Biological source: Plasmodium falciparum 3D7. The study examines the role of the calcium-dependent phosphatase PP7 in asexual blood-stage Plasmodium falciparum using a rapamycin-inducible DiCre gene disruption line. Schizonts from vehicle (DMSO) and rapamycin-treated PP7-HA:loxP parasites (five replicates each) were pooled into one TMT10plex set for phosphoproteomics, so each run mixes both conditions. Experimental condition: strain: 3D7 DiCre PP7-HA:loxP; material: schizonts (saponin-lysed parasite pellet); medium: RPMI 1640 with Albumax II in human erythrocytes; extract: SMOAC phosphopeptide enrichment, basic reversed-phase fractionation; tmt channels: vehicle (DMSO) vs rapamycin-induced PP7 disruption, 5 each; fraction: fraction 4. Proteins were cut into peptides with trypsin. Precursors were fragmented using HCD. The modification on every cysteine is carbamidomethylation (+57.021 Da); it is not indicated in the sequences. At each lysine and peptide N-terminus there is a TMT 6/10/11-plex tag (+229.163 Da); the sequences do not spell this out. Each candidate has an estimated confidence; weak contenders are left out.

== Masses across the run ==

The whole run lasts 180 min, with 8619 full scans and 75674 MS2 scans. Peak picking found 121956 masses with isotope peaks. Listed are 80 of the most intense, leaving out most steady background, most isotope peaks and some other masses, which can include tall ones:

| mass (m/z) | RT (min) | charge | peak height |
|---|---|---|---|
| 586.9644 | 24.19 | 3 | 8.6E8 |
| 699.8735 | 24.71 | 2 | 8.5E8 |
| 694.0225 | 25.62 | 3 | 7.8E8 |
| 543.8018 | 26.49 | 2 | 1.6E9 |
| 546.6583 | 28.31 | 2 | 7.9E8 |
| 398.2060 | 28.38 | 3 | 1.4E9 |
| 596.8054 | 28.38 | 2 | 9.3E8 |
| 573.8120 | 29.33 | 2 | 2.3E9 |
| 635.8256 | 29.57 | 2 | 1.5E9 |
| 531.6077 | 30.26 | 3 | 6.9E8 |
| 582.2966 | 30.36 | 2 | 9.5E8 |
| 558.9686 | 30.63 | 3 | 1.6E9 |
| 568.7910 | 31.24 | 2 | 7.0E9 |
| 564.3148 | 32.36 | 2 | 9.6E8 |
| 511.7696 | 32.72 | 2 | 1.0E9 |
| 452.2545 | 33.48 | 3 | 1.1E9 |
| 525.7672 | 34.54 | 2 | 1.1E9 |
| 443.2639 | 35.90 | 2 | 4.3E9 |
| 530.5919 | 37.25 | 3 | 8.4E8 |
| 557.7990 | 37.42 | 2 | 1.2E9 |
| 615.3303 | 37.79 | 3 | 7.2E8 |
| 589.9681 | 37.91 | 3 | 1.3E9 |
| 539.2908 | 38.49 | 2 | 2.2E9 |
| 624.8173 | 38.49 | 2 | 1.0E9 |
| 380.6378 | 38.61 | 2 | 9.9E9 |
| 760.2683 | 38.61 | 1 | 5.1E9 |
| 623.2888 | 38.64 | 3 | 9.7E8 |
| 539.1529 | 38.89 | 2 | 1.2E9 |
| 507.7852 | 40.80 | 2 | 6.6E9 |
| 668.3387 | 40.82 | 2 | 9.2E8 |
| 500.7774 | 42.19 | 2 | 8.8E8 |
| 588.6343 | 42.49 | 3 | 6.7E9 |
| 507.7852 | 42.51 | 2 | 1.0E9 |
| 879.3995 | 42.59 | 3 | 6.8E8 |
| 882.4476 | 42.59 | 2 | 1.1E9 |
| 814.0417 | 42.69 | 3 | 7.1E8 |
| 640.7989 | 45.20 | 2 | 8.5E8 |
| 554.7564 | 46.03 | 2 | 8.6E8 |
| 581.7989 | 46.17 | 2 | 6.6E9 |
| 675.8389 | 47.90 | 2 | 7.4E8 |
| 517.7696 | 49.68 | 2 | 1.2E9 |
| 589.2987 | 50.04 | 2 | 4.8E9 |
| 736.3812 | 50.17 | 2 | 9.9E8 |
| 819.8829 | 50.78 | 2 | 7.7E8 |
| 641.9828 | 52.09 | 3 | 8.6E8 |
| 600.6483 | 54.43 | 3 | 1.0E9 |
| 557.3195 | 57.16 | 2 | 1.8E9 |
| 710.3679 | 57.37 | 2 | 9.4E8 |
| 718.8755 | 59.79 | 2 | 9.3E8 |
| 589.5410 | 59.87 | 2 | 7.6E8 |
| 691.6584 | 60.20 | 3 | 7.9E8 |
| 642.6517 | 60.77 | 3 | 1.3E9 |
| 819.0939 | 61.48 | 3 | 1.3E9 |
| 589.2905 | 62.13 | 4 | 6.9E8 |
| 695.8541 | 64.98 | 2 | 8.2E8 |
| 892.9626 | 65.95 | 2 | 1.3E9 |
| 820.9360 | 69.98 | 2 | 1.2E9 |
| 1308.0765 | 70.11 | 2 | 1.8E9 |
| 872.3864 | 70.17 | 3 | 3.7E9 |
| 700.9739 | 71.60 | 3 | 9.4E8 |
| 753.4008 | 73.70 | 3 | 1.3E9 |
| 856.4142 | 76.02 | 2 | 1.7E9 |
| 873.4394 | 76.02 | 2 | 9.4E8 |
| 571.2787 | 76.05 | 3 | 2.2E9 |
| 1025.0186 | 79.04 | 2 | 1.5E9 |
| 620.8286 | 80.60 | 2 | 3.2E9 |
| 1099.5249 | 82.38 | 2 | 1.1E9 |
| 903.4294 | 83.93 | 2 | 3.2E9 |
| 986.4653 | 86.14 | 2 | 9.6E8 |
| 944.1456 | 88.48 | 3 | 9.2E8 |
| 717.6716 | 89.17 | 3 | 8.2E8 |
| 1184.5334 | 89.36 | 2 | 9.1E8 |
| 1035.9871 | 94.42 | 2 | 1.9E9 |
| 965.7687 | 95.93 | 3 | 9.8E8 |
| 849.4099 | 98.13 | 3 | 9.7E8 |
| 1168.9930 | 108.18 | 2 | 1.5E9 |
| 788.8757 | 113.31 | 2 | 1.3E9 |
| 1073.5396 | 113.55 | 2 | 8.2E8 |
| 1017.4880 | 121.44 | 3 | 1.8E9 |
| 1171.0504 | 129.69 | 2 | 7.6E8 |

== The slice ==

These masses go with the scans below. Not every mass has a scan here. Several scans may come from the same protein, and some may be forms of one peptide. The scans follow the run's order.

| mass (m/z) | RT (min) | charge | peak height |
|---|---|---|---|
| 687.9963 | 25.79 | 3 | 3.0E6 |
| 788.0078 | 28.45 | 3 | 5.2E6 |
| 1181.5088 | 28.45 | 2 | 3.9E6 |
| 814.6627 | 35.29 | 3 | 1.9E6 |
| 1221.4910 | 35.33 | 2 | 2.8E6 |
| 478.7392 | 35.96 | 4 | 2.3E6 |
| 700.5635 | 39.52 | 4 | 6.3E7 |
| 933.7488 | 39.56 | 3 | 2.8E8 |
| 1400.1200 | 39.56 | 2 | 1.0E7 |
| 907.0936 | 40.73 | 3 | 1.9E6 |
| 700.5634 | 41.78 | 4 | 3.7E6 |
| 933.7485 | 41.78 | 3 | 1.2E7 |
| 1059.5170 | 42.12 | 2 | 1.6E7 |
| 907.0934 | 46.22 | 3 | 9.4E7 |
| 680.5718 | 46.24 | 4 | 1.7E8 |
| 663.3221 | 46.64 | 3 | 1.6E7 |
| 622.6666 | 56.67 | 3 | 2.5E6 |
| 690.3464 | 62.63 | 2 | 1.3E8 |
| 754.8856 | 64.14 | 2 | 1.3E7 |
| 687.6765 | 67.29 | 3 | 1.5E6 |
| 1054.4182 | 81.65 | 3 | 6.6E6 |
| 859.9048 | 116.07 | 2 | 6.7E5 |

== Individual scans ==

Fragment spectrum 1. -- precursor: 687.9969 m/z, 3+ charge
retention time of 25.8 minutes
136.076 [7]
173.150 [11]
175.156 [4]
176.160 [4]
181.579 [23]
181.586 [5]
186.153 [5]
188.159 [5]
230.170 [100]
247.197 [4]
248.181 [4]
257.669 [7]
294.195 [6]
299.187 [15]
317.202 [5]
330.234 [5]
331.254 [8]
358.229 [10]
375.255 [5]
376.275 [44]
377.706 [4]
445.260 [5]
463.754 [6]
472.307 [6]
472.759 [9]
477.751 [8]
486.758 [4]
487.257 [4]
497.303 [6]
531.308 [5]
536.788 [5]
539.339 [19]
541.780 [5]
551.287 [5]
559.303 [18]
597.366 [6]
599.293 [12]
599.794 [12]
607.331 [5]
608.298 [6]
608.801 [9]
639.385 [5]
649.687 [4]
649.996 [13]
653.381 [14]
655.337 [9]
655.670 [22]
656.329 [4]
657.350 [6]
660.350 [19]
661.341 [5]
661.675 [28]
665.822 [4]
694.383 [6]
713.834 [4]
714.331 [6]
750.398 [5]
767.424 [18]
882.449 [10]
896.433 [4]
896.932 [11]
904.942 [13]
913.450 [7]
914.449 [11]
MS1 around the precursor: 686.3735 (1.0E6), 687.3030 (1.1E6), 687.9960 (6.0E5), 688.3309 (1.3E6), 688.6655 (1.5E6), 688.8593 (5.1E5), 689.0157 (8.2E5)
Identified fragments: 376.275 y1; 539.339 y2; 653.381 y3; 767.424 y4; 882.449 y5; 358.229 b1; 257.669 b2^2; 750.398 y4-17; 497.303 b2-17; 597.366 b3-98; 299.187 b3-98^2; 477.751 b6-98^2; 541.780 b7-98^2; 599.293 b8-98^2; 330.234 a1; 655.337 parent-98^3; 136.076 Imm-Y; 230.170 intact tag; 599.794 b8-98^2 M+1; 655.670 parent-98^3 M+1
Best match: QRT(ph)NNEQDNNYK (confidence 0.99)

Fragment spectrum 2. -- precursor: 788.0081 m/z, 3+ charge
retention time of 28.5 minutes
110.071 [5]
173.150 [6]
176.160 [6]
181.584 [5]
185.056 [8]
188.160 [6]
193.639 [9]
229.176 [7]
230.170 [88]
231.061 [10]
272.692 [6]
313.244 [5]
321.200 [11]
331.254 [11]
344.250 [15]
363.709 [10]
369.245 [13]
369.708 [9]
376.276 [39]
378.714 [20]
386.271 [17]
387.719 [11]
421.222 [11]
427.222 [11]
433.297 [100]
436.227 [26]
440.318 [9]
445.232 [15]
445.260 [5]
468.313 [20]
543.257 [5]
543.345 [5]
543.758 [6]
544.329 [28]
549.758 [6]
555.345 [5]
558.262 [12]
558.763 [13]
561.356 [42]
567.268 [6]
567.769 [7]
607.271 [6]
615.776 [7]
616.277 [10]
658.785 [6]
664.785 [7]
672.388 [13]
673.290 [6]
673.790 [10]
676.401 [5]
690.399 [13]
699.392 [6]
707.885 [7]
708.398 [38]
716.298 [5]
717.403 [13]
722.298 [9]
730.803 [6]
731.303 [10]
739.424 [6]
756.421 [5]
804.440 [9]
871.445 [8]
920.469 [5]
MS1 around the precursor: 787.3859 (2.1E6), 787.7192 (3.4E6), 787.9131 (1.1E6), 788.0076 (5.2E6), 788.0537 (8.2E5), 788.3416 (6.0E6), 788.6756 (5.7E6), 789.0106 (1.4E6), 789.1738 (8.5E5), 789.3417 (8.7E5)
Identified fragments: 376.276 y1; 433.297 y2; 561.356 y3; 690.399 y4; 804.440 y5; 386.271 b1; 193.639 b1^2; 543.345 y3-18; 544.329 y3-17; 672.388 y4-18; 468.313 b2-17; 555.345 b3-17; 321.200 b4-98^2; 756.421 b5-98; 378.714 b5-98^2; 871.445 b6-98; 436.227 b6-98^2; 558.262 b8-98^2; 615.776 b9-98^2; 673.290 b10-98^2; 730.803 b11-98^2; 231.061 internal-DD; 230.170 intact tag; 558.763 b8-98^2 M+1; 616.277 b9-98^2 M+1; 673.790 b10-98^2 M+1; 731.303 b11-98^2 M+1
Best match: RVSS(ph)DDEDDDDNEQGK (confidence 0.85); alternatively RVS(ph)SDDEDDDDNEQGK (confidence 0.15)
The fragments leave the site open.

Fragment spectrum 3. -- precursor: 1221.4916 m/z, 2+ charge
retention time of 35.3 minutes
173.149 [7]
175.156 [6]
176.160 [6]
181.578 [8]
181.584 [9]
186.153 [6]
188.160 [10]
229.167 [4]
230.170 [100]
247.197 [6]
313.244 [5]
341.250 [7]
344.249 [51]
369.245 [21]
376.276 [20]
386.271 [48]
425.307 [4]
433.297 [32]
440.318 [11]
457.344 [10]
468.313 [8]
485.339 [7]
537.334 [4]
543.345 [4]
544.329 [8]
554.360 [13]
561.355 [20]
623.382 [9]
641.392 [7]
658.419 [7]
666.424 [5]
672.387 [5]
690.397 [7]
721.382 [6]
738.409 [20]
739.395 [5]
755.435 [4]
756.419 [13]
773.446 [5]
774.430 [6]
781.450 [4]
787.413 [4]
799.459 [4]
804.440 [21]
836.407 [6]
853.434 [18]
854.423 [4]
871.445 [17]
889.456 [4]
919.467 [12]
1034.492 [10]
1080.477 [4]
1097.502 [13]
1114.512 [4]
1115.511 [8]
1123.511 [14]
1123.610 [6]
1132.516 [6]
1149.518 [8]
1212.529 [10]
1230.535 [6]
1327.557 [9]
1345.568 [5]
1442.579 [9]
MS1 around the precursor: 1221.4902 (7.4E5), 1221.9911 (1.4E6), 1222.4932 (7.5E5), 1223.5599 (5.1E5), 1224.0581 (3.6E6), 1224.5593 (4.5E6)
Relative to scan 2, this peptide measures about 79.97 Da heavier. Recurring here: scan 2's b1, y1, y2, y3, y4 and y5.
Identified fragments: 376.276 y1; 433.297 y2; 561.355 y3; 690.397 y4; 804.440 y5; 919.467 y6; 1034.492 y7; 1149.518 y8; 386.271 b1; 485.339 b2; 543.345 y3-18; 544.329 y3-17; 672.387 y4-18; 787.413 y5-17; 468.313 b2-17; 554.360 b3-98; 457.344 a2; 230.170 intact tag
Best match: RVS(ph)S(ph)DDEDDDDNEQGK (confidence 0.99)

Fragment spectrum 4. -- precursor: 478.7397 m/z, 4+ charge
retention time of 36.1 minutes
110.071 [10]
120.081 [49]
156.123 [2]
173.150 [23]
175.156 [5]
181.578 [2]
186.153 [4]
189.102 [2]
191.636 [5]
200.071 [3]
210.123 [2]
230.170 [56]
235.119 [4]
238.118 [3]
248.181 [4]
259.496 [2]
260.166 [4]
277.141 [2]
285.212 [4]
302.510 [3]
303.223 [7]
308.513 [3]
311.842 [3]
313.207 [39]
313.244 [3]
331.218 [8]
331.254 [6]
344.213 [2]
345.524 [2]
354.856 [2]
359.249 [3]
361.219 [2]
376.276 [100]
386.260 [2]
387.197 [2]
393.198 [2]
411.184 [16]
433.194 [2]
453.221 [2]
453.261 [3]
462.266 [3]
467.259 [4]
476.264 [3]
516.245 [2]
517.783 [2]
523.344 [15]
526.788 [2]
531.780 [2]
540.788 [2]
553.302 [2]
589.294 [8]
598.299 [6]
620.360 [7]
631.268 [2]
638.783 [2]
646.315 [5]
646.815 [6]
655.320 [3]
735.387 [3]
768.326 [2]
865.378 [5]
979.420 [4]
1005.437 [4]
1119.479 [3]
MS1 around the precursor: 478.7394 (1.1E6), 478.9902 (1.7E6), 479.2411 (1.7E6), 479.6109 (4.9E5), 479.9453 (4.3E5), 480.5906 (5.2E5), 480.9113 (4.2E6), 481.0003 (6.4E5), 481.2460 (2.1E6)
Identified fragments: 376.276 y1; 523.344 y2; 411.184 b1; 516.245 b6^2; 359.249 y1-17; 620.360 y3-17; 735.387 y4-17; 467.259 b6-98^2; 531.780 b7-98^2; 589.294 b8-98^2; 646.315 b9-98^2; 235.119 internal-PH; 387.197 internal-RTE; 110.071 Imm-H; 120.081 Imm-F; 230.170 intact tag; 646.815 b9-98^2 M+1
Best match: T(ph)PHRTEEDNFK (confidence 0.80); alternatively TPHRT(ph)EEDNFK (confidence 0.20)
The fragments leave the site open.

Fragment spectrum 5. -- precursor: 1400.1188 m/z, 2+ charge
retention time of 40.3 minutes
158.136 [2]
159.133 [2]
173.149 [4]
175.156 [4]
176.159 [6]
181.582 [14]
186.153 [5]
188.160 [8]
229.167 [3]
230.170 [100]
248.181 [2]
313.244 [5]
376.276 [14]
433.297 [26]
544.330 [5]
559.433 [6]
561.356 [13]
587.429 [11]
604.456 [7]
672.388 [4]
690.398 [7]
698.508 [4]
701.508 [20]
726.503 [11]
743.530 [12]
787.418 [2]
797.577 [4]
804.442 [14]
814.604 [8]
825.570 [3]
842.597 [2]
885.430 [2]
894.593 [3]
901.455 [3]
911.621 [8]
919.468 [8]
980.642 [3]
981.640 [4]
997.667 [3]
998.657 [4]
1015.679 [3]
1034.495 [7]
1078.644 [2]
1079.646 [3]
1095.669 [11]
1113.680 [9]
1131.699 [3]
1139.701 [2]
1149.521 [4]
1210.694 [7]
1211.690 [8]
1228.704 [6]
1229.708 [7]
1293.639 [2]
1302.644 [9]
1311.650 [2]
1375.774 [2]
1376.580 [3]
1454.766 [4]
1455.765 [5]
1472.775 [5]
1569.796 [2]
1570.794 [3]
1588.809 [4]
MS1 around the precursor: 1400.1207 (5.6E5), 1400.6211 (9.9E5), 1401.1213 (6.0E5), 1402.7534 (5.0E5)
Relative to scan 3, the neutral mass is about 357.25 Da heavier. Shared peaks include scan 3's y1, y2, y3, y4, y5, y6, y7 and y8. Moved by the same mass: that scan's b1 to 743.530 (b2 here), b2 to 842.597 (b3 here).
Identified fragments: 376.276 y1; 433.297 y2; 561.356 y3; 690.398 y4; 804.442 y5; 919.468 y6; 1034.495 y7; 1149.521 y8; 587.429 b1; 743.530 b2; 842.597 b3; 544.330 y3-17; 672.388 y4-18; 787.418 y5-17; 901.455 y6-18; 726.503 b2-17; 825.570 b3-17; 911.621 b4-98; 559.433 a1; 814.604 a3; 230.170 intact tag
Best match: KRVS(ph)S(ph)DDEDDDDNEQGK (confidence 0.99)

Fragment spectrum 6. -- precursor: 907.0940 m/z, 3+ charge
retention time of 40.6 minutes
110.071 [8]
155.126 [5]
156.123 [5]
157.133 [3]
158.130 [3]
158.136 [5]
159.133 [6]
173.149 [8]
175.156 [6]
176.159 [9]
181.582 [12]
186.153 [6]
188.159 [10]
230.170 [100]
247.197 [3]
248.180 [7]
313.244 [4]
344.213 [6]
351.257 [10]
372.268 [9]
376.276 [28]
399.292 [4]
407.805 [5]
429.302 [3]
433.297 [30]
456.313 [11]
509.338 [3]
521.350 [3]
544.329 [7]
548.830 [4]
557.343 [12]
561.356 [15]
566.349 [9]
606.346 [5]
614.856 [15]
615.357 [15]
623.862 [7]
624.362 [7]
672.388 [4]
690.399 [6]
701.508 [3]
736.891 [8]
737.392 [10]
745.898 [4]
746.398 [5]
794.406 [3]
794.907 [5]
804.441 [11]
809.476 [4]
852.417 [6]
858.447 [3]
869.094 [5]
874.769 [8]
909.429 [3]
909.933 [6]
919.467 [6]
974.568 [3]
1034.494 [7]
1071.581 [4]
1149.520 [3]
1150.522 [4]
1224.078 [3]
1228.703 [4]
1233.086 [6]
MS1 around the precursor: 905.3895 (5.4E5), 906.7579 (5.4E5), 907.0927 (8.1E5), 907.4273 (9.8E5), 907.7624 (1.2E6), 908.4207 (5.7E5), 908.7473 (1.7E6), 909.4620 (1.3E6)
Against scan 5, the neutral mass is about 79.96 Da lighter. Recurring here: scan 5's y1, y2, y3, y4, y5, y6, y7 and y8.
Identified fragments: 376.276 y1; 433.297 y2; 561.356 y3; 690.399 y4; 804.441 y5; 919.467 y6; 1034.494 y7; 1149.520 y8; 372.268 b2^2; 544.329 y3-17; 672.388 y4-18; 456.313 b4-98^2; 557.343 b6-98^2; 1228.703 b7-98; 614.856 b7-98^2; 736.891 b9-98^2; 794.406 b10-98^2; 909.429 b12-98^2; 230.170 intact tag; 615.357 b7-98^2 M+1; 737.392 b9-98^2 M+1; 794.907 b10-98^2 M+1; 909.933 b12-98^2 M+1; 1150.522 y8 M+1
Best match: KRVS(ph)SDDEDDDDNEQGK (confidence 0.90); alternatively KRVSS(ph)DDEDDDDNEQGK (confidence 0.05)
The fragments leave the site open.

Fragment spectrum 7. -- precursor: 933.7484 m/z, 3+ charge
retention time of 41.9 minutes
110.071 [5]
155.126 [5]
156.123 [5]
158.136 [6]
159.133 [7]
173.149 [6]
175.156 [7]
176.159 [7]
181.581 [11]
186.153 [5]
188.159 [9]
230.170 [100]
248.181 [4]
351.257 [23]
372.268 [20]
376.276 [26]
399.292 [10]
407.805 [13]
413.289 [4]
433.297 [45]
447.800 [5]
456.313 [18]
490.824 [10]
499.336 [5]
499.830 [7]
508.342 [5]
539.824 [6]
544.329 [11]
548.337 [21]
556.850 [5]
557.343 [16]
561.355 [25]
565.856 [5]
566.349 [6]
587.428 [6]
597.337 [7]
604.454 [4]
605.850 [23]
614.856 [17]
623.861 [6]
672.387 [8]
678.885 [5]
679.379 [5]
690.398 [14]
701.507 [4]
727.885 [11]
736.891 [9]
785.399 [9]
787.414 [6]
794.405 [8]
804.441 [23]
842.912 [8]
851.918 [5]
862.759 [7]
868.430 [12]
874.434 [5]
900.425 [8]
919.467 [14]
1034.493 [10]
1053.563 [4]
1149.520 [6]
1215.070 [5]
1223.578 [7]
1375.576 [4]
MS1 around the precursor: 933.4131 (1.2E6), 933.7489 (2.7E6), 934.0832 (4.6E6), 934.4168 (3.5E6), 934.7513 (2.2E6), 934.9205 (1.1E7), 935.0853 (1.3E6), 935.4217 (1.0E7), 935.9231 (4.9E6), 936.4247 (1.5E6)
Same neutral mass as scan 5, in a different charge state, but 2 min later. Recurring here: scan 5's y1, y2, y3, y4, y5, y6, y7 and y8.
Identified fragments: 376.276 y1; 433.297 y2; 561.355 y3; 690.398 y4; 804.441 y5; 919.467 y6; 1034.493 y7; 1149.520 y8; 587.428 b1; 372.268 b2^2; 544.329 y3-17; 672.387 y4-18; 787.414 y5-17; 1375.576 y10-18; 413.289 b3-17^2; 456.313 b4-98^2; 230.170 intact tag
Best match: KRVS(ph)S(ph)DDEDDDDNEQGK (confidence 0.99)

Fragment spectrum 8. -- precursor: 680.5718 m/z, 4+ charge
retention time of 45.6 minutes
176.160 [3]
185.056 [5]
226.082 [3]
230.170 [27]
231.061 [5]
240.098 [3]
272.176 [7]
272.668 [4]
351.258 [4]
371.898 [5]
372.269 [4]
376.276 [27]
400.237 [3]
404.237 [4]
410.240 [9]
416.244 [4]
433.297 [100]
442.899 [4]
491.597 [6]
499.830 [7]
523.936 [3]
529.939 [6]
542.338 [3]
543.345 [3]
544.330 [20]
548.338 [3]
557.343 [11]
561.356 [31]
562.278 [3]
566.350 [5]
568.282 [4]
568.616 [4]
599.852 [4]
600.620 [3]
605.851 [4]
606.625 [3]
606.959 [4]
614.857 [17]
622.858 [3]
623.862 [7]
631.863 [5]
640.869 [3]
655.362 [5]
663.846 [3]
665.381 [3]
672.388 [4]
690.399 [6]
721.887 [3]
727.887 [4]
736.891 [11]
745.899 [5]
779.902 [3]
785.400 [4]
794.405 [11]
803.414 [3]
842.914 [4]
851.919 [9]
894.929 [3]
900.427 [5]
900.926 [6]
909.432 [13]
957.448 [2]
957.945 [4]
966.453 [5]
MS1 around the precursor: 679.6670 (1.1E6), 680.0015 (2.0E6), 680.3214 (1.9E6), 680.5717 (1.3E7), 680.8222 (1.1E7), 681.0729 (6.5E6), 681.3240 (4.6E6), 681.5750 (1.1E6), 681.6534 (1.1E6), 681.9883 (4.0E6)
The same neutral mass as scan 6, in a different charge state, but 5 min later. A modification may sit on another residue here, which would move the fragments between the two sites. Recurring here: scan 6's b2^2, y1, y2, y3 and y4.
Identified fragments: 376.276 y1; 433.297 y2; 561.356 y3; 690.399 y4; 372.269 b2^2; 663.846 b7^2; 442.899 b7^3; 543.345 y3-18; 544.330 y3-17; 272.668 y3-17^2; 672.388 y4-18; 499.830 b5-98^2; 557.343 b6-98^2; 614.857 b7-98^2; 736.891 b9-98^2; 794.405 b10-98^2; 851.919 b11-98^2; 909.432 b12-98^2; 966.453 b13-98^2; 231.061 internal-DD; 230.170 intact tag
Best match: KRVSS(ph)DDEDDDDNEQGK (confidence 0.65); alternatively KRVS(ph)SDDEDDDDNEQGK (confidence 0.35)
The fragments leave the site open.

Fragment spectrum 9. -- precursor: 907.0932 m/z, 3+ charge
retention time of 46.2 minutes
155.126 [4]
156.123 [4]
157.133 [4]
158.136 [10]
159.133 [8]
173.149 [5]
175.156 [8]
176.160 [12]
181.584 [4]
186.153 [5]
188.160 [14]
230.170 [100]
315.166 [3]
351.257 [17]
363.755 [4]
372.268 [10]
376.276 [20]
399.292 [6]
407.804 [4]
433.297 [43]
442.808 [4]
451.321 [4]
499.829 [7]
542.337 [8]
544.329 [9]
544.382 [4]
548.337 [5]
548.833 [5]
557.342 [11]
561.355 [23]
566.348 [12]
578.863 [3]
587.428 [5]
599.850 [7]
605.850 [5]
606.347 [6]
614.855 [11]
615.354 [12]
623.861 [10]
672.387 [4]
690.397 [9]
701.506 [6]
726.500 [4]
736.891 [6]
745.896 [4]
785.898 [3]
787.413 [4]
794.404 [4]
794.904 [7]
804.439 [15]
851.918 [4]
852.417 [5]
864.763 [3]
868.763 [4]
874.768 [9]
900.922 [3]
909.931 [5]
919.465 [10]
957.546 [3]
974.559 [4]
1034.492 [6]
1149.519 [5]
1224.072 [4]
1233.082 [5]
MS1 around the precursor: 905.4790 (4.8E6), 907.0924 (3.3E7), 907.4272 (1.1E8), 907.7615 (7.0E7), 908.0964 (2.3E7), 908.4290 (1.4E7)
The same precursor as scan 6, but 6 min later. A modification may sit on another residue here, which would move the fragments between the two sites. Recurring here: that scan's y1, y2, y3, y4, y5, y6, y7 and y8.
Identified fragments: 376.276 y1; 433.297 y2; 561.355 y3; 690.397 y4; 804.439 y5; 919.465 y6; 1034.492 y7; 1149.519 y8; 587.428 b1; 372.268 b2^2; 544.329 y3-17; 672.387 y4-18; 787.413 y5-17; 726.500 b2-17; 363.755 b2-17^2; 499.829 b5-98^2; 557.342 b6-98^2; 614.855 b7-98^2; 736.891 b9-98^2; 794.404 b10-98^2; 851.918 b11-98^2; 230.170 intact tag; 615.354 b7-98^2 M+1; 794.904 b10-98^2 M+1; 852.417 b11-98^2 M+1
Best match: KRVSS(ph)DDEDDDDNEQGK (confidence 0.75); alternatively KRVS(ph)SDDEDDDDNEQGK (confidence 0.25)
The fragments leave the site open.

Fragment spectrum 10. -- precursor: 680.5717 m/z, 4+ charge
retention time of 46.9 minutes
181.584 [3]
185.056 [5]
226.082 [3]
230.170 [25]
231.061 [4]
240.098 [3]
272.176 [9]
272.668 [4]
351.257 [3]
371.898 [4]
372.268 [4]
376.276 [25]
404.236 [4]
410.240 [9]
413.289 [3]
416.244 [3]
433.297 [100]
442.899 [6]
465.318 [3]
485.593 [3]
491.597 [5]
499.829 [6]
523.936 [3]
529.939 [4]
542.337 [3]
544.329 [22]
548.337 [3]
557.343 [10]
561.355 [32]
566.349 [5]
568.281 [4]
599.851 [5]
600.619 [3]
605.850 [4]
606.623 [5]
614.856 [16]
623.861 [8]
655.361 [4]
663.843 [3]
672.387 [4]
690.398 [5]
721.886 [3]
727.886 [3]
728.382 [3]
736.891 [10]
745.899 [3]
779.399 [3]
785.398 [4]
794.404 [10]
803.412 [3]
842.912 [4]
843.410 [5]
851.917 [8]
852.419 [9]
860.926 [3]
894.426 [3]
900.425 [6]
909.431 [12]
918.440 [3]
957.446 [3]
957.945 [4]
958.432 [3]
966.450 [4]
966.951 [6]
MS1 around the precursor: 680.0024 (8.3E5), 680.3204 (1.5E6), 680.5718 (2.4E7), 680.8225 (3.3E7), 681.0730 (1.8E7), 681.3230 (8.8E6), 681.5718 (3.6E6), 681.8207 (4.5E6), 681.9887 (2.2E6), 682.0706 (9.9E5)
Same neutral mass as scan 6, at another charge, but 6 min later. A modification may sit on another residue here, which would move the fragments between the two sites. Recurring here: that scan's b2^2, y1, y2, y3 and y4.
Identified fragments: 376.276 y1; 433.297 y2; 561.355 y3; 690.398 y4; 372.268 b2^2; 465.318 b4^2; 663.843 b7^2; 442.899 b7^3; 544.329 y3-17; 272.668 y3-17^2; 672.387 y4-18; 413.289 b3-17^2; 499.829 b5-98^2; 557.343 b6-98^2; 614.856 b7-98^2; 736.891 b9-98^2; 794.404 b10-98^2; 851.917 b11-98^2; 909.431 b12-98^2; 966.450 b13-98^2; 231.061 internal-DD; 230.170 intact tag; 852.419 b11-98^2 M+1; 966.951 b13-98^2 M+1
Best match: KRVSS(ph)DDEDDDDNEQGK (confidence 0.90); alternatively KRVS(ph)SDDEDDDDNEQGK (confidence 0.10)
The fragments leave the site open.

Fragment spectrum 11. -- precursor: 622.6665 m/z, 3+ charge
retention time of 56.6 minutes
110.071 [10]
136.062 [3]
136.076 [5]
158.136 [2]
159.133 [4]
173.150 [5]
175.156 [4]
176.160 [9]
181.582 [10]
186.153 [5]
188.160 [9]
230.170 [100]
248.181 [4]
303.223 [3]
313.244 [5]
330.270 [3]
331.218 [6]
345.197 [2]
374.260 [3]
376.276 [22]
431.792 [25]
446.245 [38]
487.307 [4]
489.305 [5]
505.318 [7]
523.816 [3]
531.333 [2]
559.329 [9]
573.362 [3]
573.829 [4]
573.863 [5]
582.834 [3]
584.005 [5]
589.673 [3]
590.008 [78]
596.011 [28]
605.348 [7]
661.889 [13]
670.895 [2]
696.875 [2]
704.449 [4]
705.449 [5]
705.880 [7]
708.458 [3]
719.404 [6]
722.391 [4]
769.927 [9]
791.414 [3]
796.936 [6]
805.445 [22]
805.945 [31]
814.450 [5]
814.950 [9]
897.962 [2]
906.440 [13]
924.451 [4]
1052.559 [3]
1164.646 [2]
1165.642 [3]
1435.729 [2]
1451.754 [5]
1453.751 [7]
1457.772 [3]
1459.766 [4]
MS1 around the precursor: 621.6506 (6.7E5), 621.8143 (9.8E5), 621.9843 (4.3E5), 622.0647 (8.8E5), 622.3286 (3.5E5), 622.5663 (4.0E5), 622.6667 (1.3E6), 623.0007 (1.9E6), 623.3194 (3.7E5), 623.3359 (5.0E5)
Identified fragments: 376.276 y1; 505.318 y2; 431.792 y3^2; 489.305 y4^2; 331.218 b1; 446.245 b2; 559.329 b3; 722.391 b4; 487.307 y2-18; 523.816 y5-98^2; 605.348 y6-98^2; 661.889 y7-98^2; 719.404 y8-98^2; 791.414 b5-98; 906.440 b6-98; 696.875 b8-98^2; 303.223 a1; 531.333 a3; 590.008 parent-98^3; 136.076 Imm-Y; 230.170 intact tag
Best match: TDIYS(ph)DKEK (confidence 0.99)

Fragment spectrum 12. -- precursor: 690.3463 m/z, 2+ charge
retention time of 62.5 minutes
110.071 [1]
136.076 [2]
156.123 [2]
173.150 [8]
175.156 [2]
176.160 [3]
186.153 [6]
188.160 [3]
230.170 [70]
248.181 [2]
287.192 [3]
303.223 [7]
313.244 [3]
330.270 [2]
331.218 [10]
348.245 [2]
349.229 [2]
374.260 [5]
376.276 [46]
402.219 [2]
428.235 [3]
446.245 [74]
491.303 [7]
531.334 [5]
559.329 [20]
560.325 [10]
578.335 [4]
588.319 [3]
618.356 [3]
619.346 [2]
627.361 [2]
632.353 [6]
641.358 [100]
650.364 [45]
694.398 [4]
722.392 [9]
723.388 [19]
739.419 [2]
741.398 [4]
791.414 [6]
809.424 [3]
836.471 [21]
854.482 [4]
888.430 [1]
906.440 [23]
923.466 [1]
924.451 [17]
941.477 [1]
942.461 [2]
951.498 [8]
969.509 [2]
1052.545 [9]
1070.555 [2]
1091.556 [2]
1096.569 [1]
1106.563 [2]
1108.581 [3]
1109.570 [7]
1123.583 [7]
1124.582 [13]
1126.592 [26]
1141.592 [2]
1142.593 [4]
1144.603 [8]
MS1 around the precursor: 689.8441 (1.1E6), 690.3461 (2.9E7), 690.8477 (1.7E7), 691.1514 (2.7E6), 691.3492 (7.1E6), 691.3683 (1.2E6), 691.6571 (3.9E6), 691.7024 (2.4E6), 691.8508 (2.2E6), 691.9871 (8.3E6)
Compared with scan 11, the neutral mass is about 486.30 Da lighter. The peaks in common include that scan's b1, b2, b3, b4 and y1.
Identified fragments: 376.276 y1; 491.303 y2; 331.218 b1; 446.245 b2; 559.329 b3; 722.392 b4; 560.325 y3-98; 723.388 y4-98; 836.471 y5-98; 951.498 y6-98; 428.235 b2-18; 791.414 b5-98; 906.440 b6-98; 303.223 a1; 531.334 a3; 694.398 a4; 641.358 parent-98^2; 136.076 Imm-Y; 230.170 intact tag
Best match: TDIYS(ph)DK (confidence 0.99)

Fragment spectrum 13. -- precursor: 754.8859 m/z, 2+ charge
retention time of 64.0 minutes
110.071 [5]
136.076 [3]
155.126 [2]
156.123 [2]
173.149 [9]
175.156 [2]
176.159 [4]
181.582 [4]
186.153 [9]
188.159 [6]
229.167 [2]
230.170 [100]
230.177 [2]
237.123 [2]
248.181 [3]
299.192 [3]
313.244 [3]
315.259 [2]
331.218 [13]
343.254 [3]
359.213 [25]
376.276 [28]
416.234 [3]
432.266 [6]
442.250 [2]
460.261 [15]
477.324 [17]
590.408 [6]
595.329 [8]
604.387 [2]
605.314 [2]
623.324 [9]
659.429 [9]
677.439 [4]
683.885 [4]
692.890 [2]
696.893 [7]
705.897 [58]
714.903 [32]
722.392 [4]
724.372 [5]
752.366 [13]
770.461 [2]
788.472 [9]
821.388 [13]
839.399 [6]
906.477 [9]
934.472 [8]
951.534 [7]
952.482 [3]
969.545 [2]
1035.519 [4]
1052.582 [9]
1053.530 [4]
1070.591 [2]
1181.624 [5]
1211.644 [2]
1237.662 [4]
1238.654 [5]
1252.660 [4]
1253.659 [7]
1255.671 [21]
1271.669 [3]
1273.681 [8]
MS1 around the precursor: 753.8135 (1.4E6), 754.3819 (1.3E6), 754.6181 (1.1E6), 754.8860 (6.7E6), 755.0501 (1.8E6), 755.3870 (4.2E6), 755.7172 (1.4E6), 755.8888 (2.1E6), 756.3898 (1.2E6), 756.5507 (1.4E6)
Identified fragments: 376.276 y1; 477.324 y2; 590.408 y3; 359.213 b1; 460.261 b2; 623.324 b3; 752.366 b4; 659.429 y4-98; 788.472 y5-98; 951.534 y6-98; 1052.582 y7-98; 442.250 b2-18; 605.314 b3-18; 821.388 b5-98; 934.472 b6-98; 1035.519 b7-98; 331.218 a1; 432.266 a2; 595.329 a3; 724.372 a4; 705.897 parent-98^2; 136.076 Imm-Y; 230.170 intact tag
Best match: ETYES(ph)ITK (confidence 0.98)

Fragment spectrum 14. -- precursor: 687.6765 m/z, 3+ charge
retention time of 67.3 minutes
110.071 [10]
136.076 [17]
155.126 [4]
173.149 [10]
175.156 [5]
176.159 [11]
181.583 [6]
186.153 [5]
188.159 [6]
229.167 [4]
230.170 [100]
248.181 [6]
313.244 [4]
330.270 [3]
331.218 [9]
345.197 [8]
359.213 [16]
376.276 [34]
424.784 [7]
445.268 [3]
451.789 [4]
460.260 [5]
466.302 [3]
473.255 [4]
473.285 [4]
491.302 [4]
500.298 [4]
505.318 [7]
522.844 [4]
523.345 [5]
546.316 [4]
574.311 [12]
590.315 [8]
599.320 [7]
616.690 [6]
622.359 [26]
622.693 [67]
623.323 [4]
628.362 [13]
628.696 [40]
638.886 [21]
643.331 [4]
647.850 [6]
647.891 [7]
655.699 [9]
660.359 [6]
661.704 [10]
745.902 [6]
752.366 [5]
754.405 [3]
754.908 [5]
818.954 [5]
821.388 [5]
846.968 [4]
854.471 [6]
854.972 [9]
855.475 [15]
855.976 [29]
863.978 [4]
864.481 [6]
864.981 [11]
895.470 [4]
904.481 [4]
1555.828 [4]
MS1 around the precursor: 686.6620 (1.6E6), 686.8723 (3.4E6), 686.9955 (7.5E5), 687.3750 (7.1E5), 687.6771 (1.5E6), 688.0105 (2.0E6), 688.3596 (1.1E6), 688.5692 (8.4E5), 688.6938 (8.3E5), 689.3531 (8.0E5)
Relative to scan 13, this peptide measures about 552.25 Da heavier. Recurring here: that scan's b1, b2, b3, b4 and y1.
Identified fragments: 376.276 y1; 491.302 y2; 424.784 y3^2; 359.213 b1; 460.260 b2; 623.323 b3; 752.366 b4; 466.302 y4-98^2; 522.844 y5-98^2; 821.388 b5-98; 331.218 a1; 136.076 Imm-Y; 230.170 intact tag; 523.345 y5-98^2 M+1
Best match: ETYES(ph)IT(ph)KDK (confidence 0.99)

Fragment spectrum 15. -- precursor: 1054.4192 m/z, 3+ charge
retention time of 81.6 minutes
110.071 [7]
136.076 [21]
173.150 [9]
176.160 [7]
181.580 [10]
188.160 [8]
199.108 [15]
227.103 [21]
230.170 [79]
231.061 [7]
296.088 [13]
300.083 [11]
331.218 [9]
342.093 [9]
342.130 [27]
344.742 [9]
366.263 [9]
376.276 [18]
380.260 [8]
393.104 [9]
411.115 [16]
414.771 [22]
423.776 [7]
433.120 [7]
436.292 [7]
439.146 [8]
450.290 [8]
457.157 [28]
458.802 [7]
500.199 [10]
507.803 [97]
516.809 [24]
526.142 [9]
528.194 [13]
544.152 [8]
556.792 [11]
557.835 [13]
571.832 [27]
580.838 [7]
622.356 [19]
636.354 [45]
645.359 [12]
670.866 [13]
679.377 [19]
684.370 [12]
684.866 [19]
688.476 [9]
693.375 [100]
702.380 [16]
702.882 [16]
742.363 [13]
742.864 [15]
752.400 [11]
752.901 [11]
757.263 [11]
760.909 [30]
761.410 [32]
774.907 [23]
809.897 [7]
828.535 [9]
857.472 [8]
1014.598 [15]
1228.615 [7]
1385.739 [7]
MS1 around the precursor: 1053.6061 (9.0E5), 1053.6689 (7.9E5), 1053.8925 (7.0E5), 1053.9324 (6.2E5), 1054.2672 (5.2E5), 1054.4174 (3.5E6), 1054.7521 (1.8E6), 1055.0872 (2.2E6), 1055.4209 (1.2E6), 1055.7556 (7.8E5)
Identified fragments: 331.218 b1; 688.476 b2; 344.742 b2^2; 380.260 b3^2; 556.792 b6^2; 742.363 b9^2; 231.061 y2-18; 433.120 y4-98; 828.535 b4-98; 414.771 b4-98^2; 450.290 b5-98^2; 1014.598 b6-98; 507.803 b6-98^2; 571.832 b7-98^2; 636.354 b8-98^2; 1385.739 b9-98; 693.375 b9-98^2; 774.907 b10-98^2; 199.108 internal-PE-28; 227.103 internal-PE; 342.130 internal-PED; 457.157 internal-PEDD; 528.194 internal-PEDDA; 136.076 Imm-Y; 230.170 intact tag; 742.864 b9^2 M+1
Best match: TKAS(ph)ADQENYVPEDDANDES(ph)DDD (confidence 0.98)

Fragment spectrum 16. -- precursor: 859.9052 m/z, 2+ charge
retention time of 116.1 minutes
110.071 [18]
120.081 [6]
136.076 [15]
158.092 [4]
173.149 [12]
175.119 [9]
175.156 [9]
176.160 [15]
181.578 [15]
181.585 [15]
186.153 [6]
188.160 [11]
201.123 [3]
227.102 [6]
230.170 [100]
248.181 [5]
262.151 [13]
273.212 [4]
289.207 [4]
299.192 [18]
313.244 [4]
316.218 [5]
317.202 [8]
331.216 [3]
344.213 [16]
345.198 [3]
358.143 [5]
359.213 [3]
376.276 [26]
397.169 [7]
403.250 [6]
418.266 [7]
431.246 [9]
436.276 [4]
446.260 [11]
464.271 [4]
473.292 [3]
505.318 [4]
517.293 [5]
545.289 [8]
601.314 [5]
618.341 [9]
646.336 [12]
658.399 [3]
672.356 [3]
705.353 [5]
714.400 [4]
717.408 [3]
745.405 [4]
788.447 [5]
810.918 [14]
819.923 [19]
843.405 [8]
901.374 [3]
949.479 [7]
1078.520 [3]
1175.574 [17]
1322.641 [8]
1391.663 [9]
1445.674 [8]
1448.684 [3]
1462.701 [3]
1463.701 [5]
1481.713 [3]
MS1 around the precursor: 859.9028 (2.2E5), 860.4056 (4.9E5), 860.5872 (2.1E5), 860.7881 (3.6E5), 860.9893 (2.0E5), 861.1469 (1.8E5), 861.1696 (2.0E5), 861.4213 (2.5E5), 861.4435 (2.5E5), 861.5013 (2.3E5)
Identified fragments: 175.119 y1; 262.151 y2; 705.353 y7; 949.479 y9; 1078.520 y10; 1175.574 y11; 1322.641 y12; 397.169 b1; 901.374 b5; 158.092 y1-17; 446.260 b2-98; 672.356 b4-98; 810.918 parent-98^2; 120.081 Imm-F; 230.170 intact tag
Best match: S(ph)FPEMLAATAESR (confidence 0.99)

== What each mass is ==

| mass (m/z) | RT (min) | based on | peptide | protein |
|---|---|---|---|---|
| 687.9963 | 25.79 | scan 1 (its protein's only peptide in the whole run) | QRT(ph)NNEQDNNYK | Epoxide hydrolase 2 (Q8IM75) (rests on one peptide) |
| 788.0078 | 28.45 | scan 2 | RVSS(ph)DDEDDDDNEQGK (site uncertain) | Translocation protein SEC63, putative (Q8IEC8) |
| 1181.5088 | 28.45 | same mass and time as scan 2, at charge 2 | RVSS(ph)DDEDDDDNEQGK (site uncertain) | Translocation protein SEC63, putative (Q8IEC8) |
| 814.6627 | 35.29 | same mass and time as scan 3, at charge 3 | RVS(ph)S(ph)DDEDDDDNEQGK | Translocation protein SEC63, putative (Q8IEC8) |
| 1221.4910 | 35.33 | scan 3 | RVS(ph)S(ph)DDEDDDDNEQGK | Translocation protein SEC63, putative (Q8IEC8) |
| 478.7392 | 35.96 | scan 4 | T(ph)PHRTEEDNFK (site uncertain) | Uncharacterized protein (A0A5K1K8M0) |
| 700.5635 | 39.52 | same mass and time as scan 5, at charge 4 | KRVS(ph)S(ph)DDEDDDDNEQGK | Translocation protein SEC63, putative (Q8IEC8) |
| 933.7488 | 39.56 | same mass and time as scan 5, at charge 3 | KRVS(ph)S(ph)DDEDDDDNEQGK | Translocation protein SEC63, putative (Q8IEC8) |
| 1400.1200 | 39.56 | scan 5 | KRVS(ph)S(ph)DDEDDDDNEQGK | Translocation protein SEC63, putative (Q8IEC8) |
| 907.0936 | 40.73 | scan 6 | KRVS(ph)SDDEDDDDNEQGK (site uncertain) | Translocation protein SEC63, putative (Q8IEC8) |
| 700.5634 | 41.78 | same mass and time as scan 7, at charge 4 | KRVS(ph)S(ph)DDEDDDDNEQGK | Translocation protein SEC63, putative (Q8IEC8) |
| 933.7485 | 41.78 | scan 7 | KRVS(ph)S(ph)DDEDDDDNEQGK | Translocation protein SEC63, putative (Q8IEC8) |
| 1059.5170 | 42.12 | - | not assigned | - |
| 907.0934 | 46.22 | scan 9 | KRVSS(ph)DDEDDDDNEQGK (site uncertain) | Translocation protein SEC63, putative (Q8IEC8) |
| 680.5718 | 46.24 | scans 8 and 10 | KRVSS(ph)DDEDDDDNEQGK (site uncertain) | Translocation protein SEC63, putative (Q8IEC8) |
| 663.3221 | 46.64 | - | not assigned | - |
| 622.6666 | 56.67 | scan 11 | TDIYS(ph)DKEK | Uncharacterized protein (A0A5K1K8M0) |
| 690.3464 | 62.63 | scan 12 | TDIYS(ph)DK | Uncharacterized protein (A0A5K1K8M0) |
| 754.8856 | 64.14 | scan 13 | ETYES(ph)ITK | Uncharacterized protein (A0A5K1K8M0) |
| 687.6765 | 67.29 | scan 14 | ETYES(ph)IT(ph)KDK | Uncharacterized protein (A0A5K1K8M0) |
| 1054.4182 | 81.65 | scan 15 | TKAS(ph)ADQENYVPEDDANDES(ph)DDD | Translocation protein SEC63, putative (Q8IEC8) |
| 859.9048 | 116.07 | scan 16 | S(ph)FPEMLAATAESR | Translocation protein SEC63, putative (Q8IEC8) |

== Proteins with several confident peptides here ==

- Scans 2, 3, 5, 6, 7, 8, 9, 10, 15 and 16: 4 peptides of Translocation protein SEC63, putative (PF3D7_1318800, Q8IEC8). These scans cover residues 272-284, 601-617 and 629-651 of its 651 residues.
- Scans 4, 11, 12, 13 and 14: 5 peptides of Uncharacterized protein (PF3D7_1338700, A0A5K1K8M0). These scans cover residues 97-107, 132-140 and 201-210 of its 622 residues.